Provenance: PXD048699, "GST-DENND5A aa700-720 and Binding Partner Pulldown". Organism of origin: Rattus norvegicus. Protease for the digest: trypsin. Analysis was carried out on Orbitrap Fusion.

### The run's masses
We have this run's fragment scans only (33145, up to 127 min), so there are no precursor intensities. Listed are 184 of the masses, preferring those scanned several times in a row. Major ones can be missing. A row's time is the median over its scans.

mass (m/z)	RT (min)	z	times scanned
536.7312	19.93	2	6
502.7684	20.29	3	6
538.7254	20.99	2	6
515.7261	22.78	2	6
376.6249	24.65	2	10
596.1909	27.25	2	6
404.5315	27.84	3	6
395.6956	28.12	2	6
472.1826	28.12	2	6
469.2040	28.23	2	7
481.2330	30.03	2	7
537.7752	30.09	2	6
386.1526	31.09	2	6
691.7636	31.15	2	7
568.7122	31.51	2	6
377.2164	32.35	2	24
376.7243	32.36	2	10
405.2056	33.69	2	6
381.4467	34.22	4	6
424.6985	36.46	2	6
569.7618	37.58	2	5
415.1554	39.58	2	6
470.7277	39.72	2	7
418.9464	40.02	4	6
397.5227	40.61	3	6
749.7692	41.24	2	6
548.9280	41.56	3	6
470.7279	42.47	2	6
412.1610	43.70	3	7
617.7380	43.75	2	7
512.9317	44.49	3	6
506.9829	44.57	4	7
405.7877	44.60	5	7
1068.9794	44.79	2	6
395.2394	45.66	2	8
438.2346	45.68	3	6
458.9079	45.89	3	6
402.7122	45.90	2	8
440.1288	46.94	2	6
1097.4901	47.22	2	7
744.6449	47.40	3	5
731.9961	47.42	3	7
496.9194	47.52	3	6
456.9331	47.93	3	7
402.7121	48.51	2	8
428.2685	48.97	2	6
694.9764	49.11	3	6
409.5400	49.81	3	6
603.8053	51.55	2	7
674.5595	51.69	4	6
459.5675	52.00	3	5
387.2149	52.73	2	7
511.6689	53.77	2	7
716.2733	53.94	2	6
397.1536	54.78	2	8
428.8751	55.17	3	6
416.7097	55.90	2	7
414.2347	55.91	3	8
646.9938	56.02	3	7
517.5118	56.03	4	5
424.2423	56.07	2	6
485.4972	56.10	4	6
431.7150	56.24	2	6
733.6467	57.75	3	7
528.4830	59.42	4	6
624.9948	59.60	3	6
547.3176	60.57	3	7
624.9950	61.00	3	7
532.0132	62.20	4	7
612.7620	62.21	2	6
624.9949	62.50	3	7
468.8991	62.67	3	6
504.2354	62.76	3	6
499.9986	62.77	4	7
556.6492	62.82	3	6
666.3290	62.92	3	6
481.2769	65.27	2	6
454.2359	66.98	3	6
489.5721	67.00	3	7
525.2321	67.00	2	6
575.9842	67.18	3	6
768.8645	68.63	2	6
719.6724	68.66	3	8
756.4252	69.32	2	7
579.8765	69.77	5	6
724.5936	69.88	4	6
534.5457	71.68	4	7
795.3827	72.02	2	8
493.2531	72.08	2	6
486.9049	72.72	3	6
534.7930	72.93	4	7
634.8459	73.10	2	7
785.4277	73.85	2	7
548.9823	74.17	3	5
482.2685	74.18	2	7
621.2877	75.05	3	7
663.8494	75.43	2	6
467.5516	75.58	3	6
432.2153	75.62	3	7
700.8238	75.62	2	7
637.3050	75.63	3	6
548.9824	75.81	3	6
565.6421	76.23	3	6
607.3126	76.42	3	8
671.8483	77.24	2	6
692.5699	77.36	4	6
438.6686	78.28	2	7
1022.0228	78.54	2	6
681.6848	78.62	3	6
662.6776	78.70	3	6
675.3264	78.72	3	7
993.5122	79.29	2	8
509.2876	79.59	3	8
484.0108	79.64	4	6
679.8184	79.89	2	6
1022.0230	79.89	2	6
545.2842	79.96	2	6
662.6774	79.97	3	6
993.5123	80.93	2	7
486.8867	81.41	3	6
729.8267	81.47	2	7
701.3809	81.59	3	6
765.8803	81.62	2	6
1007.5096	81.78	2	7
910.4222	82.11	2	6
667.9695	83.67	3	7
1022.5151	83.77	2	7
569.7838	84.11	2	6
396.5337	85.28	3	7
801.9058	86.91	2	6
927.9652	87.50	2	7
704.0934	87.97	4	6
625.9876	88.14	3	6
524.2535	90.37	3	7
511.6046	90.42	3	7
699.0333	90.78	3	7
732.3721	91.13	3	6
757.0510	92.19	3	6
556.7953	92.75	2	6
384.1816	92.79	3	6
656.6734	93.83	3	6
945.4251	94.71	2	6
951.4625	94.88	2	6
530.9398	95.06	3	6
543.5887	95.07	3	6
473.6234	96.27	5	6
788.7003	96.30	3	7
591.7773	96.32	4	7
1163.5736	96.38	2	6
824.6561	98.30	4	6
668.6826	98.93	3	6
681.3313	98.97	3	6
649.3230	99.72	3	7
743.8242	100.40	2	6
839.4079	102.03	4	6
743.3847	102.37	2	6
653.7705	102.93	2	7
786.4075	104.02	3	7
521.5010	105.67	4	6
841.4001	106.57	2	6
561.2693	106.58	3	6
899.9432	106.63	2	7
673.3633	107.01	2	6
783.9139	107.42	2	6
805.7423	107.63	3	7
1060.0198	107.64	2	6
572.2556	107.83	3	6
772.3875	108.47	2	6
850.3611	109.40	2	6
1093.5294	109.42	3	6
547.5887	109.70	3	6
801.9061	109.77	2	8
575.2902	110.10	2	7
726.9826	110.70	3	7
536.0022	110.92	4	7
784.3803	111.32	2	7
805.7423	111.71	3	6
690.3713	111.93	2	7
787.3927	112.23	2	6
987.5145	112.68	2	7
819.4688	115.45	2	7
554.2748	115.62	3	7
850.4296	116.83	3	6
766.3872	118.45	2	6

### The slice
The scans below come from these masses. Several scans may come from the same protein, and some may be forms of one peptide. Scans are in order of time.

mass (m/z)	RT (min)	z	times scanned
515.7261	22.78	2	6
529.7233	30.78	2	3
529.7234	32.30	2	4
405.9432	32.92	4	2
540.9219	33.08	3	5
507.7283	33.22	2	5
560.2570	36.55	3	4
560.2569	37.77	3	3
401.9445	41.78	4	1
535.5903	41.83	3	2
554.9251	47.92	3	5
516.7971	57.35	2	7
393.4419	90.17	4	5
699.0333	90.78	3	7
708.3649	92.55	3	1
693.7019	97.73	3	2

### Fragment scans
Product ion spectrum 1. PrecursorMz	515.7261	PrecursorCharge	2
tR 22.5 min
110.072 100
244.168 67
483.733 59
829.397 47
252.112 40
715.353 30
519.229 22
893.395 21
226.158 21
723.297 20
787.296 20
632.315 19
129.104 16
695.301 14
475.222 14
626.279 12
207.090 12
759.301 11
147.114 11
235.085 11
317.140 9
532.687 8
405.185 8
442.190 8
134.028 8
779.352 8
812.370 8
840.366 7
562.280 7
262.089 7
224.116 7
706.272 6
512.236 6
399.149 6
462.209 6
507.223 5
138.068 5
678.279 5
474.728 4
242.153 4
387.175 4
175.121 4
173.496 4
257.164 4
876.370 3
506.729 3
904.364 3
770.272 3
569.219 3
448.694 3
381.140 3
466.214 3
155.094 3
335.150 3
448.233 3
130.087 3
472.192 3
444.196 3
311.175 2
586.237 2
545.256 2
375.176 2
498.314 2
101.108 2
Peak annotations: y1 +K = 147.11; y2 +P = 244.17; y3 +C(cm) = 405.19; y4 +G = 462.21; y5 +G = 519.23; y6 +L = 632.32; y7 +M(ox) = 779.35; y8 +N = 893.40; b2 +HN = 252.11; b3 +M(ox) = 399.15; b4 +L = 512.24; b6 +GG = 626.28; b7 +C(cm) = 787.30; y1-18 = 129.10; y1-17 = 130.09; y2-18 = 226.16; y3-18 = 387.18; y4-18 = 444.20; y7-64 = 715.35; y8-64 = 829.40; y8-17 = 876.37; b2-17 = 235.09; b3-64 = 335.15; b3-18 = 381.14; b4-64 = 448.23; b6-64 = 562.28; b7-64 = 723.30; b7-17 = 770.27; a2 = 224.12; a7 = 759.30; prec-64^2+ = 483.73; prec-18^2+ = 506.73; prec-17^2+ = 507.22; internal NM(ox) = 262.09; internal NM(ox)L = 375.18; imm(K) = 101.11; imm(H) = 110.07
Possible peptides:
1) HNM(ox)LGGC(cm)PK (99%)
From: Glutathione S-transferase class-mu 26 kDa isozyme (P08515, Schistosoma japonicum)

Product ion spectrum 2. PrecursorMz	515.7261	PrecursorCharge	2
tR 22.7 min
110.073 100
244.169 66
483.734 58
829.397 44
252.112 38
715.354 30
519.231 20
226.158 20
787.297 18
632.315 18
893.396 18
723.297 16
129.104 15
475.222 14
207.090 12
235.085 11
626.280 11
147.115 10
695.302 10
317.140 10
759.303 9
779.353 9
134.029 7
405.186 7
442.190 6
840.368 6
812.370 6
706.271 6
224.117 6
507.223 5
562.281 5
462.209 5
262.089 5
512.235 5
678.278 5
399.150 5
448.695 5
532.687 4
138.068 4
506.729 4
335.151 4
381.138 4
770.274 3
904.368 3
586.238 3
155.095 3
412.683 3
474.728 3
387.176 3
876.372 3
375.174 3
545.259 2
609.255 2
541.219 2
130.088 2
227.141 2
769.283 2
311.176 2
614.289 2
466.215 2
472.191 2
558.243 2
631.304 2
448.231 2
The same precursor as scan 1 and at about the same time. Shared peaks include scan 1's y1, y2, y3, y4, y5, y6, y7 and y8.
Peak annotations: y1 +K = 147.12; y2 +P = 244.17; y3 +C(cm) = 405.19; y4 +G = 462.21; y5 +G = 519.23; y6 +L = 632.32; y7 +M(ox) = 779.35; y8 +N = 893.40; b2 +HN = 252.11; b3 +M(ox) = 399.15; b4 +L = 512.24; b6 +GG = 626.28; b7 +C(cm) = 787.30; y1-18 = 129.10; y1-17 = 130.09; y2-18 = 226.16; y2-17 = 227.14; y3-18 = 387.18; y7-64 = 715.35; y8-64 = 829.40; y8-17 = 876.37; b2-17 = 235.09; b3-64 = 335.15; b3-18 = 381.14; b6-64 = 562.28; b6-17 = 609.26; b7-64 = 723.30; b7-18 = 769.28; b7-17 = 770.27; a2 = 224.12; a7 = 759.30; prec-64^2+ = 483.73; prec-18^2+ = 506.73; prec-17^2+ = 507.22; internal NM(ox) = 262.09; internal NM(ox)L = 375.17; imm(H) = 110.07
Possible peptides:
1) HNM(ox)LGGC(cm)PK (99%)
From: Glutathione S-transferase class-mu 26 kDa isozyme (P08515, Schistosoma japonicum)

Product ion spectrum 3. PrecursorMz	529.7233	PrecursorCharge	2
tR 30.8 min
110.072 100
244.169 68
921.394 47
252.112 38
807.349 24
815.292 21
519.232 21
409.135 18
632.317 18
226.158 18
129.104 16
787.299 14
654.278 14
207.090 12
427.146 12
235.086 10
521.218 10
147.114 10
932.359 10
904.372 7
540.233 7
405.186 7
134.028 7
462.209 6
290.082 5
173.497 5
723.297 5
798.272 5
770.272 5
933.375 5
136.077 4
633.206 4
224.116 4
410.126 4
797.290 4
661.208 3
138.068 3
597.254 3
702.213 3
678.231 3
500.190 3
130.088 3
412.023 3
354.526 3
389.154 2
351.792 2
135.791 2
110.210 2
Peak annotations: nothing assigned
Possible peptides: no reliable match

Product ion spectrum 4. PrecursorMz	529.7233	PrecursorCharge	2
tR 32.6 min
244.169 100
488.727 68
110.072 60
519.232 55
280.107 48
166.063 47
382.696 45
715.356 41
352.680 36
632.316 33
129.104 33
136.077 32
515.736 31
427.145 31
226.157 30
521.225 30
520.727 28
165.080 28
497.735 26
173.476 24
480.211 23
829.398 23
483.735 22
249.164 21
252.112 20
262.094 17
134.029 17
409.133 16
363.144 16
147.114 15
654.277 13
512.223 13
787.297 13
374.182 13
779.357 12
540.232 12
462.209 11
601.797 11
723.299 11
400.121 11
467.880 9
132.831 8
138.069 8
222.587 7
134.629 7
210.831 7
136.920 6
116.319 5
Relative to scan 1, the neutral mass is about 27.99 Da heavier. The peaks in common include that scan's y1, y2, y4, y5, y6 and y7. Shifted by that mass: scan 1's b2 to 280.11, b3 to 427.15, b4 to 540.23, b6 to 654.28.
Peak annotations: y1 +K = 147.11; y2 +P = 244.17; y4 +GC(cm) = 462.21; y5 +G = 519.23; y6 +L = 632.32; y7 +M(ox) = 779.36; b1 +(fo)-H = 166.06; b2 +N = 280.11; b3 +M(ox) = 427.15; b4 +L = 540.23; b6 +GG = 654.28; y1-18 = 129.10; y2-18 = 226.16; y7-64 = 715.36; y8-64 = 829.40; b2-18 = 262.09; b3-64 = 363.14; b3-18 = 409.13; a1 = 138.07; a2 = 252.11; prec-64^2+ = 497.74; prec-18^2+ = 520.73; imm(H) = 110.07; prec-18^2+ 13C = 521.23
Possible peptides:
1) (fo)-HNM(ox)LGGC(cm)PK (90%)
From: Glutathione S-transferase class-mu 26 kDa isozyme (P08515, Schistosoma japonicum)

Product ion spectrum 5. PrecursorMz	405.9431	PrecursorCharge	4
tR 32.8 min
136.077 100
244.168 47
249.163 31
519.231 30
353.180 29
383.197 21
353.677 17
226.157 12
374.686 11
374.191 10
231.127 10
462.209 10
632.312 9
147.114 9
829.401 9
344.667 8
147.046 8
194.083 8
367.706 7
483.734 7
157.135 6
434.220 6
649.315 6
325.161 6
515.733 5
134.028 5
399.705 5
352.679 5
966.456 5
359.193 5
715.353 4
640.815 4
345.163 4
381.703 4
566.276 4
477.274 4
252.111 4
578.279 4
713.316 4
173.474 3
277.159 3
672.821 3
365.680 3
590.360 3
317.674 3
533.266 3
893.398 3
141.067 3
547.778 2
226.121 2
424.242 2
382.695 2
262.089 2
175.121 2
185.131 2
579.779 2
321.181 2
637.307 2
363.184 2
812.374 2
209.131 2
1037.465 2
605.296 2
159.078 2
Relative to scan 1, this peptide measures about 590.31 Da heavier. Recurring here: that scan's y1, y2, y4, y5, y6 and y8.
Peak annotations: y1 +K = 147.11; y2 +P = 244.17; y4 +GC(cm) = 462.21; y5 +G = 519.23; y6 +L = 632.31; y8 +NM(ox) = 893.40; y9^2+ +H = 515.73; y10^2+ +K = 579.78; y12^2+ +AD = 672.82; b2 +YI = 277.16; y2-18 = 226.16; y7-64 = 715.35; y8-64 = 829.40; y9-64 = 966.46; y9-64^2+ = 483.73; y10-64^2+ = 547.78; y12-64^2+ = 640.82; a2 = 249.16; internal IA-28 = 157.14; internal IA = 185.13; internal HN = 252.11; internal NM(ox) = 262.09; imm(Y) = 136.08
Possible peptides:
1) YIADKHNM(ox)LGGC(cm)PK (99%)
From: Glutathione S-transferase class-mu 26 kDa isozyme (P08515, Schistosoma japonicum)

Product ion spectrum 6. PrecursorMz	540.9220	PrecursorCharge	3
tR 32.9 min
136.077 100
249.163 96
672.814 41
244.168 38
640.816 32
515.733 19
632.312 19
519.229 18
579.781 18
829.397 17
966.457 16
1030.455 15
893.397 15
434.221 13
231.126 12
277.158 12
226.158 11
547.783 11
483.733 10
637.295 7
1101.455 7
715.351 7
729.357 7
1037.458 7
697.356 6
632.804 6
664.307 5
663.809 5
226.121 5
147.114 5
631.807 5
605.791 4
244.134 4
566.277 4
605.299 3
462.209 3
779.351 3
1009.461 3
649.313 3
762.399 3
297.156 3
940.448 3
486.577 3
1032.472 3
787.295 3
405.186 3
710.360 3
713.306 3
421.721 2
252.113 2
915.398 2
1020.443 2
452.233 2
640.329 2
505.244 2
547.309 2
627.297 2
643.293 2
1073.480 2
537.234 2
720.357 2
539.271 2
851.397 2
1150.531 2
The same neutral mass as scan 5, in a different charge state and at about the same time. Recurring here: scan 5's y2, y4, y5, y6, y8, y9^2+, y10^2+ and y12^2+.
Peak annotations: y1 +K = 147.11; y2 +P = 244.17; y3 +C(cm) = 405.19; y4 +G = 462.21; y5 +G = 519.23; y6 +L = 632.31; y7 +M(ox) = 779.35; y8 +N = 893.40; y9 +H = 1030.46; y9^2+ = 515.73; y10^2+ +K = 579.78; y11^2+ +D = 637.30; y12^2+ +A = 672.81; y13^2+ +I = 729.36; y13^3+ = 486.58; b2 +YI = 277.16; b7^2+ = 421.72; y2-18 = 226.16; y7-64 = 715.35; y8-64 = 829.40; y9-64 = 966.46; y9-64^2+ = 483.73; y10-64^2+ = 547.78; y11-64^2+ = 605.30; y12-64^2+ = 640.82; y12-18^2+ = 663.81; y12-17^2+ = 664.31; y13-64^2+ = 697.36; y13-18^2+ = 720.36; a2 = 249.16; internal DK = 244.13; internal HN = 252.11; internal ADKH = 452.23; imm(Y) = 136.08
Possible peptides:
1) YIADKHNM(ox)LGGC(cm)PK (99%)
From: Glutathione S-transferase class-mu 26 kDa isozyme (P08515, Schistosoma japonicum)

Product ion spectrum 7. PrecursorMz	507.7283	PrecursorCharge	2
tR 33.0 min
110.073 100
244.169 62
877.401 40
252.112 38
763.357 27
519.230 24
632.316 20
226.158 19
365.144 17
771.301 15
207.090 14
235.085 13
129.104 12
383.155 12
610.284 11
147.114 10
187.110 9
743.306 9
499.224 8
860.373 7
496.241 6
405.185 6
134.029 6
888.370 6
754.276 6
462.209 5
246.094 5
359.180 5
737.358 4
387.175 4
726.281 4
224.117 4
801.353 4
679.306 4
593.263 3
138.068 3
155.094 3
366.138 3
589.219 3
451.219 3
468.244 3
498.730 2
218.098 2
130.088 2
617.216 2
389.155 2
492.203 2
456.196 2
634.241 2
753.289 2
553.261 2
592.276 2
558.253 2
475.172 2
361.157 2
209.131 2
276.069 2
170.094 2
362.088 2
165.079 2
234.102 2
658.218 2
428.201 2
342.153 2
Against scan 1, the neutral mass is about 16.00 Da lighter. Recurring here: scan 1's b2, y1, y2, y3, y4, y5 and y6. Moved by the same mass: scan 1's b3 to 383.16, b4 to 496.24, b6 to 610.28, b7 to 771.30, y7 to 763.36.
Peak annotations: y1 +K = 147.11; y2 +P = 244.17; y3 +C(cm) = 405.19; y4 +G = 462.21; y5 +G = 519.23; y6 +L = 632.32; y7 +M = 763.36; y8 +N = 877.40; b2 +HN = 252.11; b3 +M = 383.16; b4 +L = 496.24; b5 +G = 553.26; b6 +G = 610.28; b7 +C(cm) = 771.30; y1-18 = 129.10; y1-17 = 130.09; y2-18 = 226.16; y3-18 = 387.18; y8-17 = 860.37; b2-18 = 234.10; b2-17 = 235.09; b3-18 = 365.14; b6-18 = 592.28; b6-17 = 593.26; b7-18 = 753.29; b7-17 = 754.28; a2 = 224.12; a4 = 468.24; a7 = 743.31; prec-18^2+ = 498.73; prec-17^2+ = 499.22; internal NM-28 = 218.10; internal NM = 246.09; internal GGC(cm) = 276.07; internal NML = 359.18; internal LGGC(cm) = 389.16; imm(H) = 110.07
Possible peptides:
1) HNMLGGC(cm)PK (99%)
From: Glutathione S-transferase class-mu 26 kDa isozyme (P08515, Schistosoma japonicum)

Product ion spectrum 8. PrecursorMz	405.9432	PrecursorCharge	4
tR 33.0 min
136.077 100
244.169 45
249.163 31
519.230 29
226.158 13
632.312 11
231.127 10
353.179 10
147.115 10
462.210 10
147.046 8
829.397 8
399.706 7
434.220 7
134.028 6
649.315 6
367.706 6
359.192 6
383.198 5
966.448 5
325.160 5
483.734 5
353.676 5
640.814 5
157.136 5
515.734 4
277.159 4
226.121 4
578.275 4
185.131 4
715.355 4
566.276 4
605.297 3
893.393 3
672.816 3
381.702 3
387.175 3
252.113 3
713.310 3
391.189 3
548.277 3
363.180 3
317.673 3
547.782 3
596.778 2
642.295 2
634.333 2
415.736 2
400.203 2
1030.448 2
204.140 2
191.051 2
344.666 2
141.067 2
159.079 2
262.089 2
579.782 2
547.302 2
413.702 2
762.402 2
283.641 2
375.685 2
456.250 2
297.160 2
The same precursor as scan 5 and at about the same time. Shared peaks include scan 5's y2, y4, y5, y6, y8, y9^2+, y10^2+ and y12^2+.
Peak annotations: y1 +K = 147.12; y2 +P = 244.17; y4 +GC(cm) = 462.21; y5 +G = 519.23; y6 +L = 632.31; y8 +NM(ox) = 893.39; y9 +H = 1030.45; y9^2+ = 515.73; y10^2+ +K = 579.78; y12^2+ +AD = 672.82; b2 +YI = 277.16; y2-18 = 226.16; y3-18 = 387.18; y7-64 = 715.36; y8-64 = 829.40; y9-64^2+ = 483.73; y10-64^2+ = 547.78; y12-64^2+ = 640.81; a2 = 249.16; internal IA-28 = 157.14; internal IA = 185.13; internal HN = 252.11; internal NM(ox) = 262.09; imm(Y) = 136.08
Possible peptides:
1) YIADKHNM(ox)LGGC(cm)PK (99%)
From: Glutathione S-transferase class-mu 26 kDa isozyme (P08515, Schistosoma japonicum)

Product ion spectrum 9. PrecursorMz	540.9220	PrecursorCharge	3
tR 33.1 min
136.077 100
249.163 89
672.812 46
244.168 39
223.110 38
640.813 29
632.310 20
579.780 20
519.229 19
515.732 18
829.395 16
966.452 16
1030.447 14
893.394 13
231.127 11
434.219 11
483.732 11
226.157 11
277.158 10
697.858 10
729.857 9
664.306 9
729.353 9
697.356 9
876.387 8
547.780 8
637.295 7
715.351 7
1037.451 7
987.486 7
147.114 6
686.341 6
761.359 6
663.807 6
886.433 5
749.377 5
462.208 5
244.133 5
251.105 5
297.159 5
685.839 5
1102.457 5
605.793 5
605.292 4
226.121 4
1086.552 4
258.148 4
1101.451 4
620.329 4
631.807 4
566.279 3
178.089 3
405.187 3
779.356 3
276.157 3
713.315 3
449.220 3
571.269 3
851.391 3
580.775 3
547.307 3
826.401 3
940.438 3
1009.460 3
The same precursor as scan 6 and at about the same time. Shared peaks include scan 6's y7, y8, y9, y9^2+, y10^2+, y11^2+, y12^2+ and y13^2+.
Peak annotations: y1 +K = 147.11; y2 +P = 244.17; y3 +C(cm) = 405.19; y4 +G = 462.21; y5 +G = 519.23; y6 +L = 632.31; y7 +M(ox) = 779.36; y8 +N = 893.39; y9 +H = 1030.45; y9^2+ = 515.73; y10^2+ +K = 579.78; y11^2+ +D = 637.30; y12^2+ +A = 672.81; y13^2+ +I = 729.35; b2 +YI = 277.16; y2-18 = 226.16; y7-64 = 715.35; y8-64 = 829.40; y9-64 = 966.45; y9-64^2+ = 483.73; y10-64^2+ = 547.78; y10-17^2+ = 571.27; y11-64^2+ = 605.29; y12-64^2+ = 640.81; y12-18^2+ = 663.81; y12-17^2+ = 664.31; y13-64^2+ = 697.36; a2 = 249.16; internal DK = 244.13; imm(Y) = 136.08; y11-64^2+ 13C = 605.79; y13-64^2+ 13C = 697.86; y13^2+ 13C = 729.86
Possible peptides:
1) YIADKHNM(ox)LGGC(cm)PK (99%)
From: Glutathione S-transferase class-mu 26 kDa isozyme (P08515, Schistosoma japonicum)

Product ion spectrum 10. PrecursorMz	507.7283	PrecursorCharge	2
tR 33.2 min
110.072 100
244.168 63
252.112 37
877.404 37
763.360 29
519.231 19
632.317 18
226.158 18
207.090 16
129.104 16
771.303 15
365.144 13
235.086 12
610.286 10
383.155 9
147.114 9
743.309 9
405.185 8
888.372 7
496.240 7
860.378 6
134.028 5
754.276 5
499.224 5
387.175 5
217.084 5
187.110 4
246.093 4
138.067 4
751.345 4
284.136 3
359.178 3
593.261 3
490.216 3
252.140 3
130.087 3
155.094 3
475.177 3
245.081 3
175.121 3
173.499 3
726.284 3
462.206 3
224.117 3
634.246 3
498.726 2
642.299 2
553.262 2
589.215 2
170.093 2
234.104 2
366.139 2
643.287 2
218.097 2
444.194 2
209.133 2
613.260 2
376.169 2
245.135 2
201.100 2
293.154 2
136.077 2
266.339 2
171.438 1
Same precursor as scan 7 and at about the same time. Recurring here: that scan's y1, y2, y3, y4, y5, y6, y7 and y8.
Peak annotations: y1 +K = 147.11; y2 +P = 244.17; y3 +C(cm) = 405.19; y4 +G = 462.21; y5 +G = 519.23; y6 +L = 632.32; y7 +M = 763.36; y8 +N = 877.40; b2 +HN = 252.11; b3 +M = 383.16; b4 +L = 496.24; b5 +G = 553.26; b6 +G = 610.29; b7 +C(cm) = 771.30; y1-18 = 129.10; y1-17 = 130.09; y2-18 = 226.16; y3-18 = 387.18; y8-17 = 860.38; b2-18 = 234.10; b2-17 = 235.09; b3-18 = 365.14; b6-17 = 593.26; b7-17 = 754.28; a2 = 224.12; a7 = 743.31; prec-18^2+ = 498.73; prec-17^2+ = 499.22; internal NM-28 = 218.10; internal ML = 245.14; internal NM = 246.09; internal NML = 359.18; imm(H) = 110.07
Possible peptides:
1) HNMLGGC(cm)PK (99%)
From: Glutathione S-transferase class-mu 26 kDa isozyme (P08515, Schistosoma japonicum)

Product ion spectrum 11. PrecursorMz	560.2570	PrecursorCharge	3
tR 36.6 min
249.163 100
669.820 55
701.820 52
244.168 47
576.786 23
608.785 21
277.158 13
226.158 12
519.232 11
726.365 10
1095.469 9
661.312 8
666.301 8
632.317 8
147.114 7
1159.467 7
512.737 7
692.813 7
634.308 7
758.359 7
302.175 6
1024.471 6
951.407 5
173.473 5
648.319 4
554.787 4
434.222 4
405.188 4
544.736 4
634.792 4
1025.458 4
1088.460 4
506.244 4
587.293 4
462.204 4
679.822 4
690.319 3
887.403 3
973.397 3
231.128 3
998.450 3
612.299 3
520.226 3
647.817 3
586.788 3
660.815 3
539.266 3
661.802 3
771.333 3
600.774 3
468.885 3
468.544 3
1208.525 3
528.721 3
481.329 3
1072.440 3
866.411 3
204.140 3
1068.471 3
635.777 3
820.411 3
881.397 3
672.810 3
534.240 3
Peak annotations: nothing assigned
Possible peptides: none found

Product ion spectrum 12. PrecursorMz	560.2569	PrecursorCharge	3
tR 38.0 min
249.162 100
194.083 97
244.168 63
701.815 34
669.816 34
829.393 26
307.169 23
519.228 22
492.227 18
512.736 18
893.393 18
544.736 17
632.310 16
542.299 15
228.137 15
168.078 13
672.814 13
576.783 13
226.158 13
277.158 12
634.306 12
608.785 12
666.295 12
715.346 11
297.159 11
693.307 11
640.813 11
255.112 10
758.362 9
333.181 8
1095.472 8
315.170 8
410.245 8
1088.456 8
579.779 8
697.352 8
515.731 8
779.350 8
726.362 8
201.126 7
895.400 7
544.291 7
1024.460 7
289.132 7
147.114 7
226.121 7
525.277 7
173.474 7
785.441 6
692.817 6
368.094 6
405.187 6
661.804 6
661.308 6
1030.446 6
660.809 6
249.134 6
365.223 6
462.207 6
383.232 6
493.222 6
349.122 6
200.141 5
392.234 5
Against scan 6, this peptide measures about 58.00 Da heavier. Recurring here: scan 6's y3, y4, y5, y6, y7, y8, y9 and y9^2+. Shifted by that mass, divided by the ion's charge: scan 6's y10^2+ to 608.79, y11^2+ to 666.30, y12^2+ to 701.82, y13^2+ to 758.36.
Peak annotations: y1 +K = 147.11; y2 +P = 244.17; y3 +C(cm) = 405.19; y4 +G = 462.21; y5 +G = 519.23; y6 +L = 632.31; y7 +M(ox) = 779.35; y8 +N = 893.39; y9 +H = 1030.45; y9^2+ = 515.73; y10^2+ +K(cm) = 608.79; y11^2+ +D = 666.30; y12^2+ +A = 701.82; y13^2+ +I = 758.36; b2 +YI = 277.16; y2-18 = 226.16; y8-64 = 829.39; y10-64^2+ = 576.78; y12-64^2+ = 669.82; y12-18^2+ = 692.82; y12-17^2+ = 693.31; y13-64^2+ = 726.36; a2 = 249.16; internal LGG = 228.14
Possible peptides:
1) YIADK(cm)HNM(ox)LGGC(cm)PK (70%)
From: Glutathione S-transferase class-mu 26 kDa isozyme (P08515, Schistosoma japonicum), if the peptide is right

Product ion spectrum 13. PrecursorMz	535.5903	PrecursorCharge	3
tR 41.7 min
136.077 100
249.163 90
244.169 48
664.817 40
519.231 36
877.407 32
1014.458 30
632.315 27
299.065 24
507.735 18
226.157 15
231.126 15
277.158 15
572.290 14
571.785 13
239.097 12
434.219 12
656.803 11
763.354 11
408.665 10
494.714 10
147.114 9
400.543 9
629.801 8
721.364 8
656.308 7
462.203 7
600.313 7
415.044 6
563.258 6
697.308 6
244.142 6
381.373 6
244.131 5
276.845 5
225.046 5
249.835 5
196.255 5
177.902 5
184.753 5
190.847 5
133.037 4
Relative to scan 5, the neutral mass is about 15.99 Da lighter. The peaks in common include that scan's b2, y1, y2, y4, y5 and y6. Moved by the same mass, divided by the ion's charge: scan 5's y8 to 877.41, y9^2+ to 507.74, y10^2+ to 571.79, y12^2+ to 664.82.
Peak annotations: y1 +K = 147.11; y2 +P = 244.17; y4 +GC(cm) = 462.20; y5 +G = 519.23; y6 +L = 632.32; y7 +M = 763.35; y8 +N = 877.41; y9 +H = 1014.46; y9^2+ = 507.74; y10^2+ +K = 571.79; y12^2+ +AD = 664.82; y13^2+ +I = 721.36; b2 +YI = 277.16; b10^2+ = 572.29; y2-18 = 226.16; y10-17^2+ = 563.26; y12-17^2+ = 656.31; a2 = 249.16; internal DK = 244.13; imm(Y) = 136.08
Possible peptides:
1) YIADKHNMLGGC(cm)PK (99%)
From: Glutathione S-transferase class-mu 26 kDa isozyme (P08515, Schistosoma japonicum)

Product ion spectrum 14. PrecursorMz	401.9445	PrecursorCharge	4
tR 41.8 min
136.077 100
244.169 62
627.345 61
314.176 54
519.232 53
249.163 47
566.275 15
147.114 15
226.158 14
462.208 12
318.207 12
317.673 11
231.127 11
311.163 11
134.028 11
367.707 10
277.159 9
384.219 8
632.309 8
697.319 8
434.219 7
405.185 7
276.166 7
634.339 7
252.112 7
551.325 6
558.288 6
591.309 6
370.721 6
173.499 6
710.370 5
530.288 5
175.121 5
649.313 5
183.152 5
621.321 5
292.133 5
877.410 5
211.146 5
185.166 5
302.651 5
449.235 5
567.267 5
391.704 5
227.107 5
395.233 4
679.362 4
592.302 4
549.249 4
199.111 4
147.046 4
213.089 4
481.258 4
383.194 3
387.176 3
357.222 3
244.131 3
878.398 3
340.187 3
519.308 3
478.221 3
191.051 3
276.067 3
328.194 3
The same neutral mass as scan 13, at another charge and at about the same time. The peaks in common include that scan's b2, y1, y2, y4, y5, y6 and y8.
Peak annotations: y1 +K = 147.11; y2 +P = 244.17; y3 +C(cm) = 405.19; y4 +G = 462.21; y5 +G = 519.23; y6 +L = 632.31; y8 +NM = 877.41; b2 +YI = 277.16; y2-18 = 226.16; y3-18 = 387.18; b6-18 = 710.37; a2 = 249.16; internal DK = 244.13; internal HN = 252.11; internal GGC(cm) = 276.07; imm(Y) = 136.08
Possible peptides:
1) YIADKHNMLGGC(cm)PK (99%)
From: Glutathione S-transferase class-mu 26 kDa isozyme (P08515, Schistosoma japonicum)

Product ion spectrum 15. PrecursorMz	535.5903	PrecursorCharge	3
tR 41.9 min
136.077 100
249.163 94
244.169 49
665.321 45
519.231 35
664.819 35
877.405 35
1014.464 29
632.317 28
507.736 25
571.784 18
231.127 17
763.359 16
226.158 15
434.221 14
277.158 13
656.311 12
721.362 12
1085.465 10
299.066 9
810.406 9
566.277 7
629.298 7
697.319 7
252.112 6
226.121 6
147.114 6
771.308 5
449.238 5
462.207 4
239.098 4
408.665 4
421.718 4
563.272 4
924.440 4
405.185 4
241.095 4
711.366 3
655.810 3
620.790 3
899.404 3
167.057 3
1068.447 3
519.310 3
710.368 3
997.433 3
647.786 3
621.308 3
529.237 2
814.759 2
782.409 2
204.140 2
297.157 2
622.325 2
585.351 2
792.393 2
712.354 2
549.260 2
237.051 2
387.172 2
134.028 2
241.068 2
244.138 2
Same precursor as scan 13 and at about the same time. The peaks in common include that scan's y6, y7, y8, y9, y9^2+, y10^2+, y12^2+ and y13^2+.
Peak annotations: y1 +K = 147.11; y2 +P = 244.17; y3 +C(cm) = 405.19; y4 +G = 462.21; y5 +G = 519.23; y6 +L = 632.32; y7 +M = 763.36; y8 +N = 877.41; y9 +H = 1014.46; y9^2+ = 507.74; y10^2+ +K = 571.78; y11^2+ +D = 629.30; y12^2+ +A = 664.82; y13^2+ +I = 721.36; b2 +YI = 277.16; b7^2+ = 421.72; y2-18 = 226.16; y3-18 = 387.17; y9-17 = 997.43; y10-17^2+ = 563.27; y11-17^2+ = 620.79; y12-18^2+ = 655.81; y12-17^2+ = 656.31; y13-18^2+ = 712.35; b6-18 = 710.37; a2 = 249.16; internal HN = 252.11; imm(Y) = 136.08; y12^2+ 13C = 665.32
Possible peptides:
1) YIADKHNMLGGC(cm)PK (99%)
From: Glutathione S-transferase class-mu 26 kDa isozyme (P08515, Schistosoma japonicum)

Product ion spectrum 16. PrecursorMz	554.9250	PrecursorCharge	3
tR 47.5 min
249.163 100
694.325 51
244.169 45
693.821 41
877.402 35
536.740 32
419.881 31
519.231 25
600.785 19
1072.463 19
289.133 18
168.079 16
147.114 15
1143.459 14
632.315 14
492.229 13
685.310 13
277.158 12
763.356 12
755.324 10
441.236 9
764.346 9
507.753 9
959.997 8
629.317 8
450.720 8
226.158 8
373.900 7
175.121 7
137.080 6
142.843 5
Peak annotations: nothing assigned
Possible peptides: not identified

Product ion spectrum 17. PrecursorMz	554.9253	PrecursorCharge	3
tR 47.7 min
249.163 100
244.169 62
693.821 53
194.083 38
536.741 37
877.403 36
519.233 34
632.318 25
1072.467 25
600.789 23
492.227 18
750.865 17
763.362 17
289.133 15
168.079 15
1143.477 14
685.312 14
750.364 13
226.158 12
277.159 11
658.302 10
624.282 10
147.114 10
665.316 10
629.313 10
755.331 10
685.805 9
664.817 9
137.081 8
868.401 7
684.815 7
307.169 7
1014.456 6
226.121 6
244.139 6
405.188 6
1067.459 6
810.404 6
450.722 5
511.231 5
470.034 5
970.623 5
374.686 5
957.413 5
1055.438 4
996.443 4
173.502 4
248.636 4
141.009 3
Peak annotations: y1 +K = 147.11; y2 +P = 244.17; y3 +C(cm) = 405.19; y5 +GG = 519.23; y6 +L = 632.32; y7 +M = 763.36; y8 +N = 877.40; y9 +H = 1014.46; y10^2+ +K(cm) = 600.79; y11^2+ +D = 658.30; y12^2+ +A = 693.82; y13^2+ +I = 750.36; b2 +YI = 277.16; b7^2+ = 450.72; y2-18 = 226.16; y12-18^2+ = 684.82; y12-17^2+ = 685.31; a2 = 249.16; y13^2+ 13C = 750.87
Possible peptides:
1) YIADK(cm)HNMLGGC(cm)PK (35%)
From: Glutathione S-transferase class-mu 26 kDa isozyme (P08515, Schistosoma japonicum), if the peptide is right

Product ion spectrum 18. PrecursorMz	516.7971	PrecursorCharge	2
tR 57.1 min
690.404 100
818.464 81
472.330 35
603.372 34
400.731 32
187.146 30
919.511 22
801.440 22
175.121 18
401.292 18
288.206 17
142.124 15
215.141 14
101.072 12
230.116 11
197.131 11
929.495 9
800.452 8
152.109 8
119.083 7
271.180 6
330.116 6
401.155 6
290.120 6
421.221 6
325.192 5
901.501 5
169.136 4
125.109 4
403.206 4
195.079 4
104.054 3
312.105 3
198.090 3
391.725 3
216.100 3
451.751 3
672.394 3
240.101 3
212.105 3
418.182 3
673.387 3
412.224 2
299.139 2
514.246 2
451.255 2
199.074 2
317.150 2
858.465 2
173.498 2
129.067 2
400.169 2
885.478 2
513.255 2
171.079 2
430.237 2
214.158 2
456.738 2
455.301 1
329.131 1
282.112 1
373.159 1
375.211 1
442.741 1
Peak annotations: y1 +R = 175.12; y2 +I = 288.21; y3 +I = 401.29; y4 +A = 472.33; y5 +M = 603.37; y6 +S = 690.40; y7 +Q = 818.46; y8 +T = 919.51; b2 +LT = 215.14; b4 +QS = 430.24; y2-17 = 271.18; y4-17 = 455.30; y6-18 = 672.39; y7-18 = 800.45; y7-17 = 801.44; y7-18^2+ = 400.73; y8-18 = 901.50; y8-18^2+ = 451.26; y8-17^2+ = 451.75; b2-18 = 197.13; b3-18 = 325.19; b4-18 = 412.22; a2 = 187.15; internal QS-18 = 198.09; internal TQ-18 = 212.11; internal QS = 216.10; internal TQ = 230.12; internal SMA = 290.12; internal TQS-18 = 299.14; internal TQS = 317.15; internal SMAI = 403.21; internal QSMA = 418.18; imm(Q) = 101.07; imm(M) = 104.05
Possible peptides:
1) LTQSMAIIR (99%)
From: Glutathione S-transferase class-mu 26 kDa isozyme (P08515, Schistosoma japonicum)

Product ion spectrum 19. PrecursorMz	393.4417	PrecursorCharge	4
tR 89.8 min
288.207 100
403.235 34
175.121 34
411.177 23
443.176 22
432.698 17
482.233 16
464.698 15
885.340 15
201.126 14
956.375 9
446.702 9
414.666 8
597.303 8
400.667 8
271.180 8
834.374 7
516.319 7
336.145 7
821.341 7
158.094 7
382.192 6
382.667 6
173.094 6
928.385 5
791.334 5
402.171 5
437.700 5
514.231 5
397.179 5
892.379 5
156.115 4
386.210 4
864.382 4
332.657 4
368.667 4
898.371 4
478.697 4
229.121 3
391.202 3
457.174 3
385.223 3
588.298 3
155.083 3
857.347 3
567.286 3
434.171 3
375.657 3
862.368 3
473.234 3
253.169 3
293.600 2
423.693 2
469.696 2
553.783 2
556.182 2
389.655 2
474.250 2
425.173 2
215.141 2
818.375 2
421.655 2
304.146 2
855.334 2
Peak annotations: y1 +R = 175.12; y2 +I = 288.21; y3 +D = 403.24; y4 +L = 516.32; b8 = 885.34; b9 +A = 956.38; y1-17 = 158.09; y2-17 = 271.18; y3-18 = 385.22; y3-17 = 386.21; b8-64 = 821.34; b9-64 = 892.38; a8 = 857.35; a9 = 928.39; internal IS = 201.13; internal LD = 229.12
Possible peptides:
1) AEISM(ox)LEGAVLDIR + a calcium ion in place of two protons (+37.947 Da) (site open) (40%)
From: Glutathione S-transferase class-mu 26 kDa isozyme (P08515, Schistosoma japonicum), if the peptide is right

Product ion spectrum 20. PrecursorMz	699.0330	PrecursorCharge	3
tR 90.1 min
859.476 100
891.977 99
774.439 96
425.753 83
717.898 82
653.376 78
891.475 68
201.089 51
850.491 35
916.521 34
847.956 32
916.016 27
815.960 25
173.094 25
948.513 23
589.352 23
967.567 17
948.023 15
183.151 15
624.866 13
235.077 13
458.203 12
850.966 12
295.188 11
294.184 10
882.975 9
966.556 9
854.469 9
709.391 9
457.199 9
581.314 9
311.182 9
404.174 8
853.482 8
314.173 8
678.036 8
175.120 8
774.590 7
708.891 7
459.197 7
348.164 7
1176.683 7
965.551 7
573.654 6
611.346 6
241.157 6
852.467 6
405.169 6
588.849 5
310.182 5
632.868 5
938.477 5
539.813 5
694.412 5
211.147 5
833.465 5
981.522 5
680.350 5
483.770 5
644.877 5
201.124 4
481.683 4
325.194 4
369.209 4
Peak annotations: y1 +R = 175.12; y5 = 581.31; y6^2+ +R = 369.21; y7 +I = 850.49; y7^2+ = 425.75; y9^2+ +LD = 539.81; y10^2+ +V = 589.35; y11^2+ +A = 624.87; y12^2+ +G = 653.38; y13^2+ +E = 717.90; y14^2+ +L = 774.44; y15^2+ +M(ox) = 847.96; y16^2+ +S = 891.48; y17^2+ +I = 948.02; b2 +AE = 201.09; b3 +I = 314.17; y7-17 = 833.47; y8-17 = 948.51; y13-18^2+ = 708.89; y13-17^2+ = 709.39; y15-64^2+ = 815.96; y16-64^2+ = 859.48; y16-17^2+ = 882.98; y17-64^2+ = 916.02; a2 = 173.09; internal IS = 201.12; internal SM(ox) = 235.08; internal ISM(ox) = 348.16; y16^2+ 13C = 891.98; y17-64^2+ 13C = 916.52
Possible peptides:
1) AEISM(ox)LEGAVLDIRYGVSR (99%)
From: Glutathione S-transferase class-mu 26 kDa isozyme (P08515, Schistosoma japonicum)

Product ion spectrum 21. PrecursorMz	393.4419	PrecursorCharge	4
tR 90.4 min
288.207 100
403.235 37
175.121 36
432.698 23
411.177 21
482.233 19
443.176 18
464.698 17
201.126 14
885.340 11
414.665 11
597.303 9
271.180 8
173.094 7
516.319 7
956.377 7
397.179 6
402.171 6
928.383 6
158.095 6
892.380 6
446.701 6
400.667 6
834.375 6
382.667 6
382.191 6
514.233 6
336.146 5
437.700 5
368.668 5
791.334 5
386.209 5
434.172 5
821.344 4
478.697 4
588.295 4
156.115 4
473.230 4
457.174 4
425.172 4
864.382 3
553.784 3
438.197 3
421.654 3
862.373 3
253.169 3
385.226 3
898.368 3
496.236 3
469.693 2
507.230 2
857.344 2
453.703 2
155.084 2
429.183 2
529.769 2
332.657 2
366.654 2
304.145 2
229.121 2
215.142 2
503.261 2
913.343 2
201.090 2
Peak annotations: y1 +R = 175.12; y2 +I = 288.21; y3 +D = 403.24; y4 +L = 516.32; b8 = 885.34; b9 +A = 956.38; y1-17 = 158.10; y2-17 = 271.18; y3-18 = 385.23; y3-17 = 386.21; b8-64 = 821.34; b9-64 = 892.38; a8 = 857.34; a9 = 928.38; internal IS = 201.13; internal LD = 229.12
Possible peptides:
1) AEISM(ox)LEGAVLDIR and a calcium ion in place of two protons (+37.947 Da), position not fixed by the fragments (40%)
From: Glutathione S-transferase class-mu 26 kDa isozyme (P08515, Schistosoma japonicum), if the peptide is right

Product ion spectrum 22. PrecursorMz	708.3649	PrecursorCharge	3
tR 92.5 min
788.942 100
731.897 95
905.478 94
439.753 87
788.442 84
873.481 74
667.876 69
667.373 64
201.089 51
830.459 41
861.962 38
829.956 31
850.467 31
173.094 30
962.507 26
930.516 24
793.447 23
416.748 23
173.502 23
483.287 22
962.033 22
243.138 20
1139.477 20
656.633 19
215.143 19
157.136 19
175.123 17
Peak annotations: y1 +R = 175.12; y7^2+ = 439.75; y12^2+ = 667.37; y13^2+ +E = 731.90; y14^2+ +L = 788.44; y15^2+ +M(ox) = 861.96; y16^2+ +S = 905.48; b2 +AE = 201.09; y15-64^2+ = 829.96; y16-64^2+ = 873.48; a2 = 173.09; internal EI-28 = 215.14; internal EI = 243.14; y12^2+ 13C = 667.88; y14^2+ 13C = 788.94; y15-64^2+ 13C = 830.46
Possible peptides:
1) AEISM(ox)LEGAVLDIRYGVS(fo)R (35%)
From: Glutathione S-transferase class-mu 26 kDa isozyme (P08515, Schistosoma japonicum), if the peptide is right

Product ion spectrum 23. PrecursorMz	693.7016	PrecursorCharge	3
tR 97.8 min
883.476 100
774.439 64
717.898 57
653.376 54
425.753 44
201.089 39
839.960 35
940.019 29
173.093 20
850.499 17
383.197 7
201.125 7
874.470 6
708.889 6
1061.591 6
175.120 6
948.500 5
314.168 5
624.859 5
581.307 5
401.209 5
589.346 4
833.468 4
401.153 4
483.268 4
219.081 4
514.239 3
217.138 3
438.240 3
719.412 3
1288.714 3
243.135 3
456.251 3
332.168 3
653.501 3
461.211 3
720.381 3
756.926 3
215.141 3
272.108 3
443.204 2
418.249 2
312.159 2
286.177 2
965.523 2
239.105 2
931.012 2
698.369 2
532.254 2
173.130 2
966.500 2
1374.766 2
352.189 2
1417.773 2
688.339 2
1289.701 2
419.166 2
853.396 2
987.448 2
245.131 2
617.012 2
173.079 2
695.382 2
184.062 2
Compared with scan 20, the neutral mass is about 15.99 Da lighter. The peaks in common include scan 20's y5, y7, y7^2+, y10^2+, y11^2+, y12^2+, y13^2+ and y14^2+. Moved by the same mass, divided by the ion's charge: that scan's y15^2+ to 839.96, y16^2+ to 883.48, y17^2+ to 940.02.
Peak annotations: y1 +R = 175.12; y4 +GVS = 418.25; y5 +Y = 581.31; y7 +IR = 850.50; y7^2+ = 425.75; y8 +D = 965.52; y8^2+ = 483.27; y10^2+ +VL = 589.35; y11^2+ +A = 624.86; y12^2+ +G = 653.38; y13^2+ +E = 717.90; y14^2+ +L = 774.44; y15^2+ +M = 839.96; y16^2+ +S = 883.48; y17^2+ +I = 940.02; b2 +AE = 201.09; b4 +IS = 401.21; b5 +M = 532.25; y6-17 = 720.38; y7-17 = 833.47; y8-17 = 948.50; y9-17 = 1061.59; y12-17 = 1288.71; y13-17 = 1417.77; y13-18^2+ = 708.89; y16-18^2+ = 874.47; y17-18^2+ = 931.01; b4-18 = 383.20; b5-18 = 514.24; a2 = 173.09; a3 = 286.18; internal IS-28 = 173.13; internal IS = 201.13; internal EI-28 = 215.14; internal SM = 219.08; internal EI = 243.14; internal ISM = 332.17; internal EISM = 461.21
Possible peptides:
1) AEISMLEGAVLDIRYGVSR (99%)
From: Glutathione S-transferase class-mu 26 kDa isozyme (P08515, Schistosoma japonicum)

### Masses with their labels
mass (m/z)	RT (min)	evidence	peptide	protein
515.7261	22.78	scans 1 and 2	HNM(ox)LGGC(cm)PK	Glutathione S-transferase class-mu 26 kDa isozyme (P08515)
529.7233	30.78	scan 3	unknown	-
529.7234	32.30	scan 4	(fo)-HNM(ox)LGGC(cm)PK	Glutathione S-transferase class-mu 26 kDa isozyme (P08515)
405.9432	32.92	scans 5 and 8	YIADKHNM(ox)LGGC(cm)PK	Glutathione S-transferase class-mu 26 kDa isozyme (P08515)
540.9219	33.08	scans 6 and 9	YIADKHNM(ox)LGGC(cm)PK	Glutathione S-transferase class-mu 26 kDa isozyme (P08515)
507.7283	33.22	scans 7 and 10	HNMLGGC(cm)PK	Glutathione S-transferase class-mu 26 kDa isozyme (P08515)
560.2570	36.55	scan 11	unknown	-
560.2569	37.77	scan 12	YIADK(cm)HNM(ox)LGGC(cm)PK (uncertain)	Glutathione S-transferase class-mu 26 kDa isozyme (P08515), if the peptide is right
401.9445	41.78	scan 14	YIADKHNMLGGC(cm)PK	Glutathione S-transferase class-mu 26 kDa isozyme (P08515)
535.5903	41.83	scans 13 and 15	YIADKHNMLGGC(cm)PK	Glutathione S-transferase class-mu 26 kDa isozyme (P08515)
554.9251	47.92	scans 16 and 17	YIADK(cm)HNMLGGC(cm)PK (only a guess)	Glutathione S-transferase class-mu 26 kDa isozyme (P08515), if the peptide is right
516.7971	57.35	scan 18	LTQSMAIIR	Glutathione S-transferase class-mu 26 kDa isozyme (P08515)
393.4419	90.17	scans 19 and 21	AEISM(ox)LEGAVLDIR with a calcium ion in place of two protons (+37.947 Da) (unlocalised) (only a guess)	Glutathione S-transferase class-mu 26 kDa isozyme (P08515), if the peptide is right
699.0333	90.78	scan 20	AEISM(ox)LEGAVLDIRYGVSR	Glutathione S-transferase class-mu 26 kDa isozyme (P08515)
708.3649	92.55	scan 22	AEISM(ox)LEGAVLDIRYGVS(fo)R (only a guess)	Glutathione S-transferase class-mu 26 kDa isozyme (P08515), if the peptide is right
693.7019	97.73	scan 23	AEISMLEGAVLDIRYGVSR	Glutathione S-transferase class-mu 26 kDa isozyme (P08515)

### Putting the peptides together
- Scans 1, 2, 4, 5, 6, 7, 8, 9, 10, 13, 14, 15, 18, 20 and 23: 4 peptides of Glutathione S-transferase class-mu 26 kDa isozyme (P08515, Schistosoma japonicum). These scans cover residues 65-87 and 90-108 of its 218 residues. Scans 12, 17, 19, 21 and 22 may belong here too.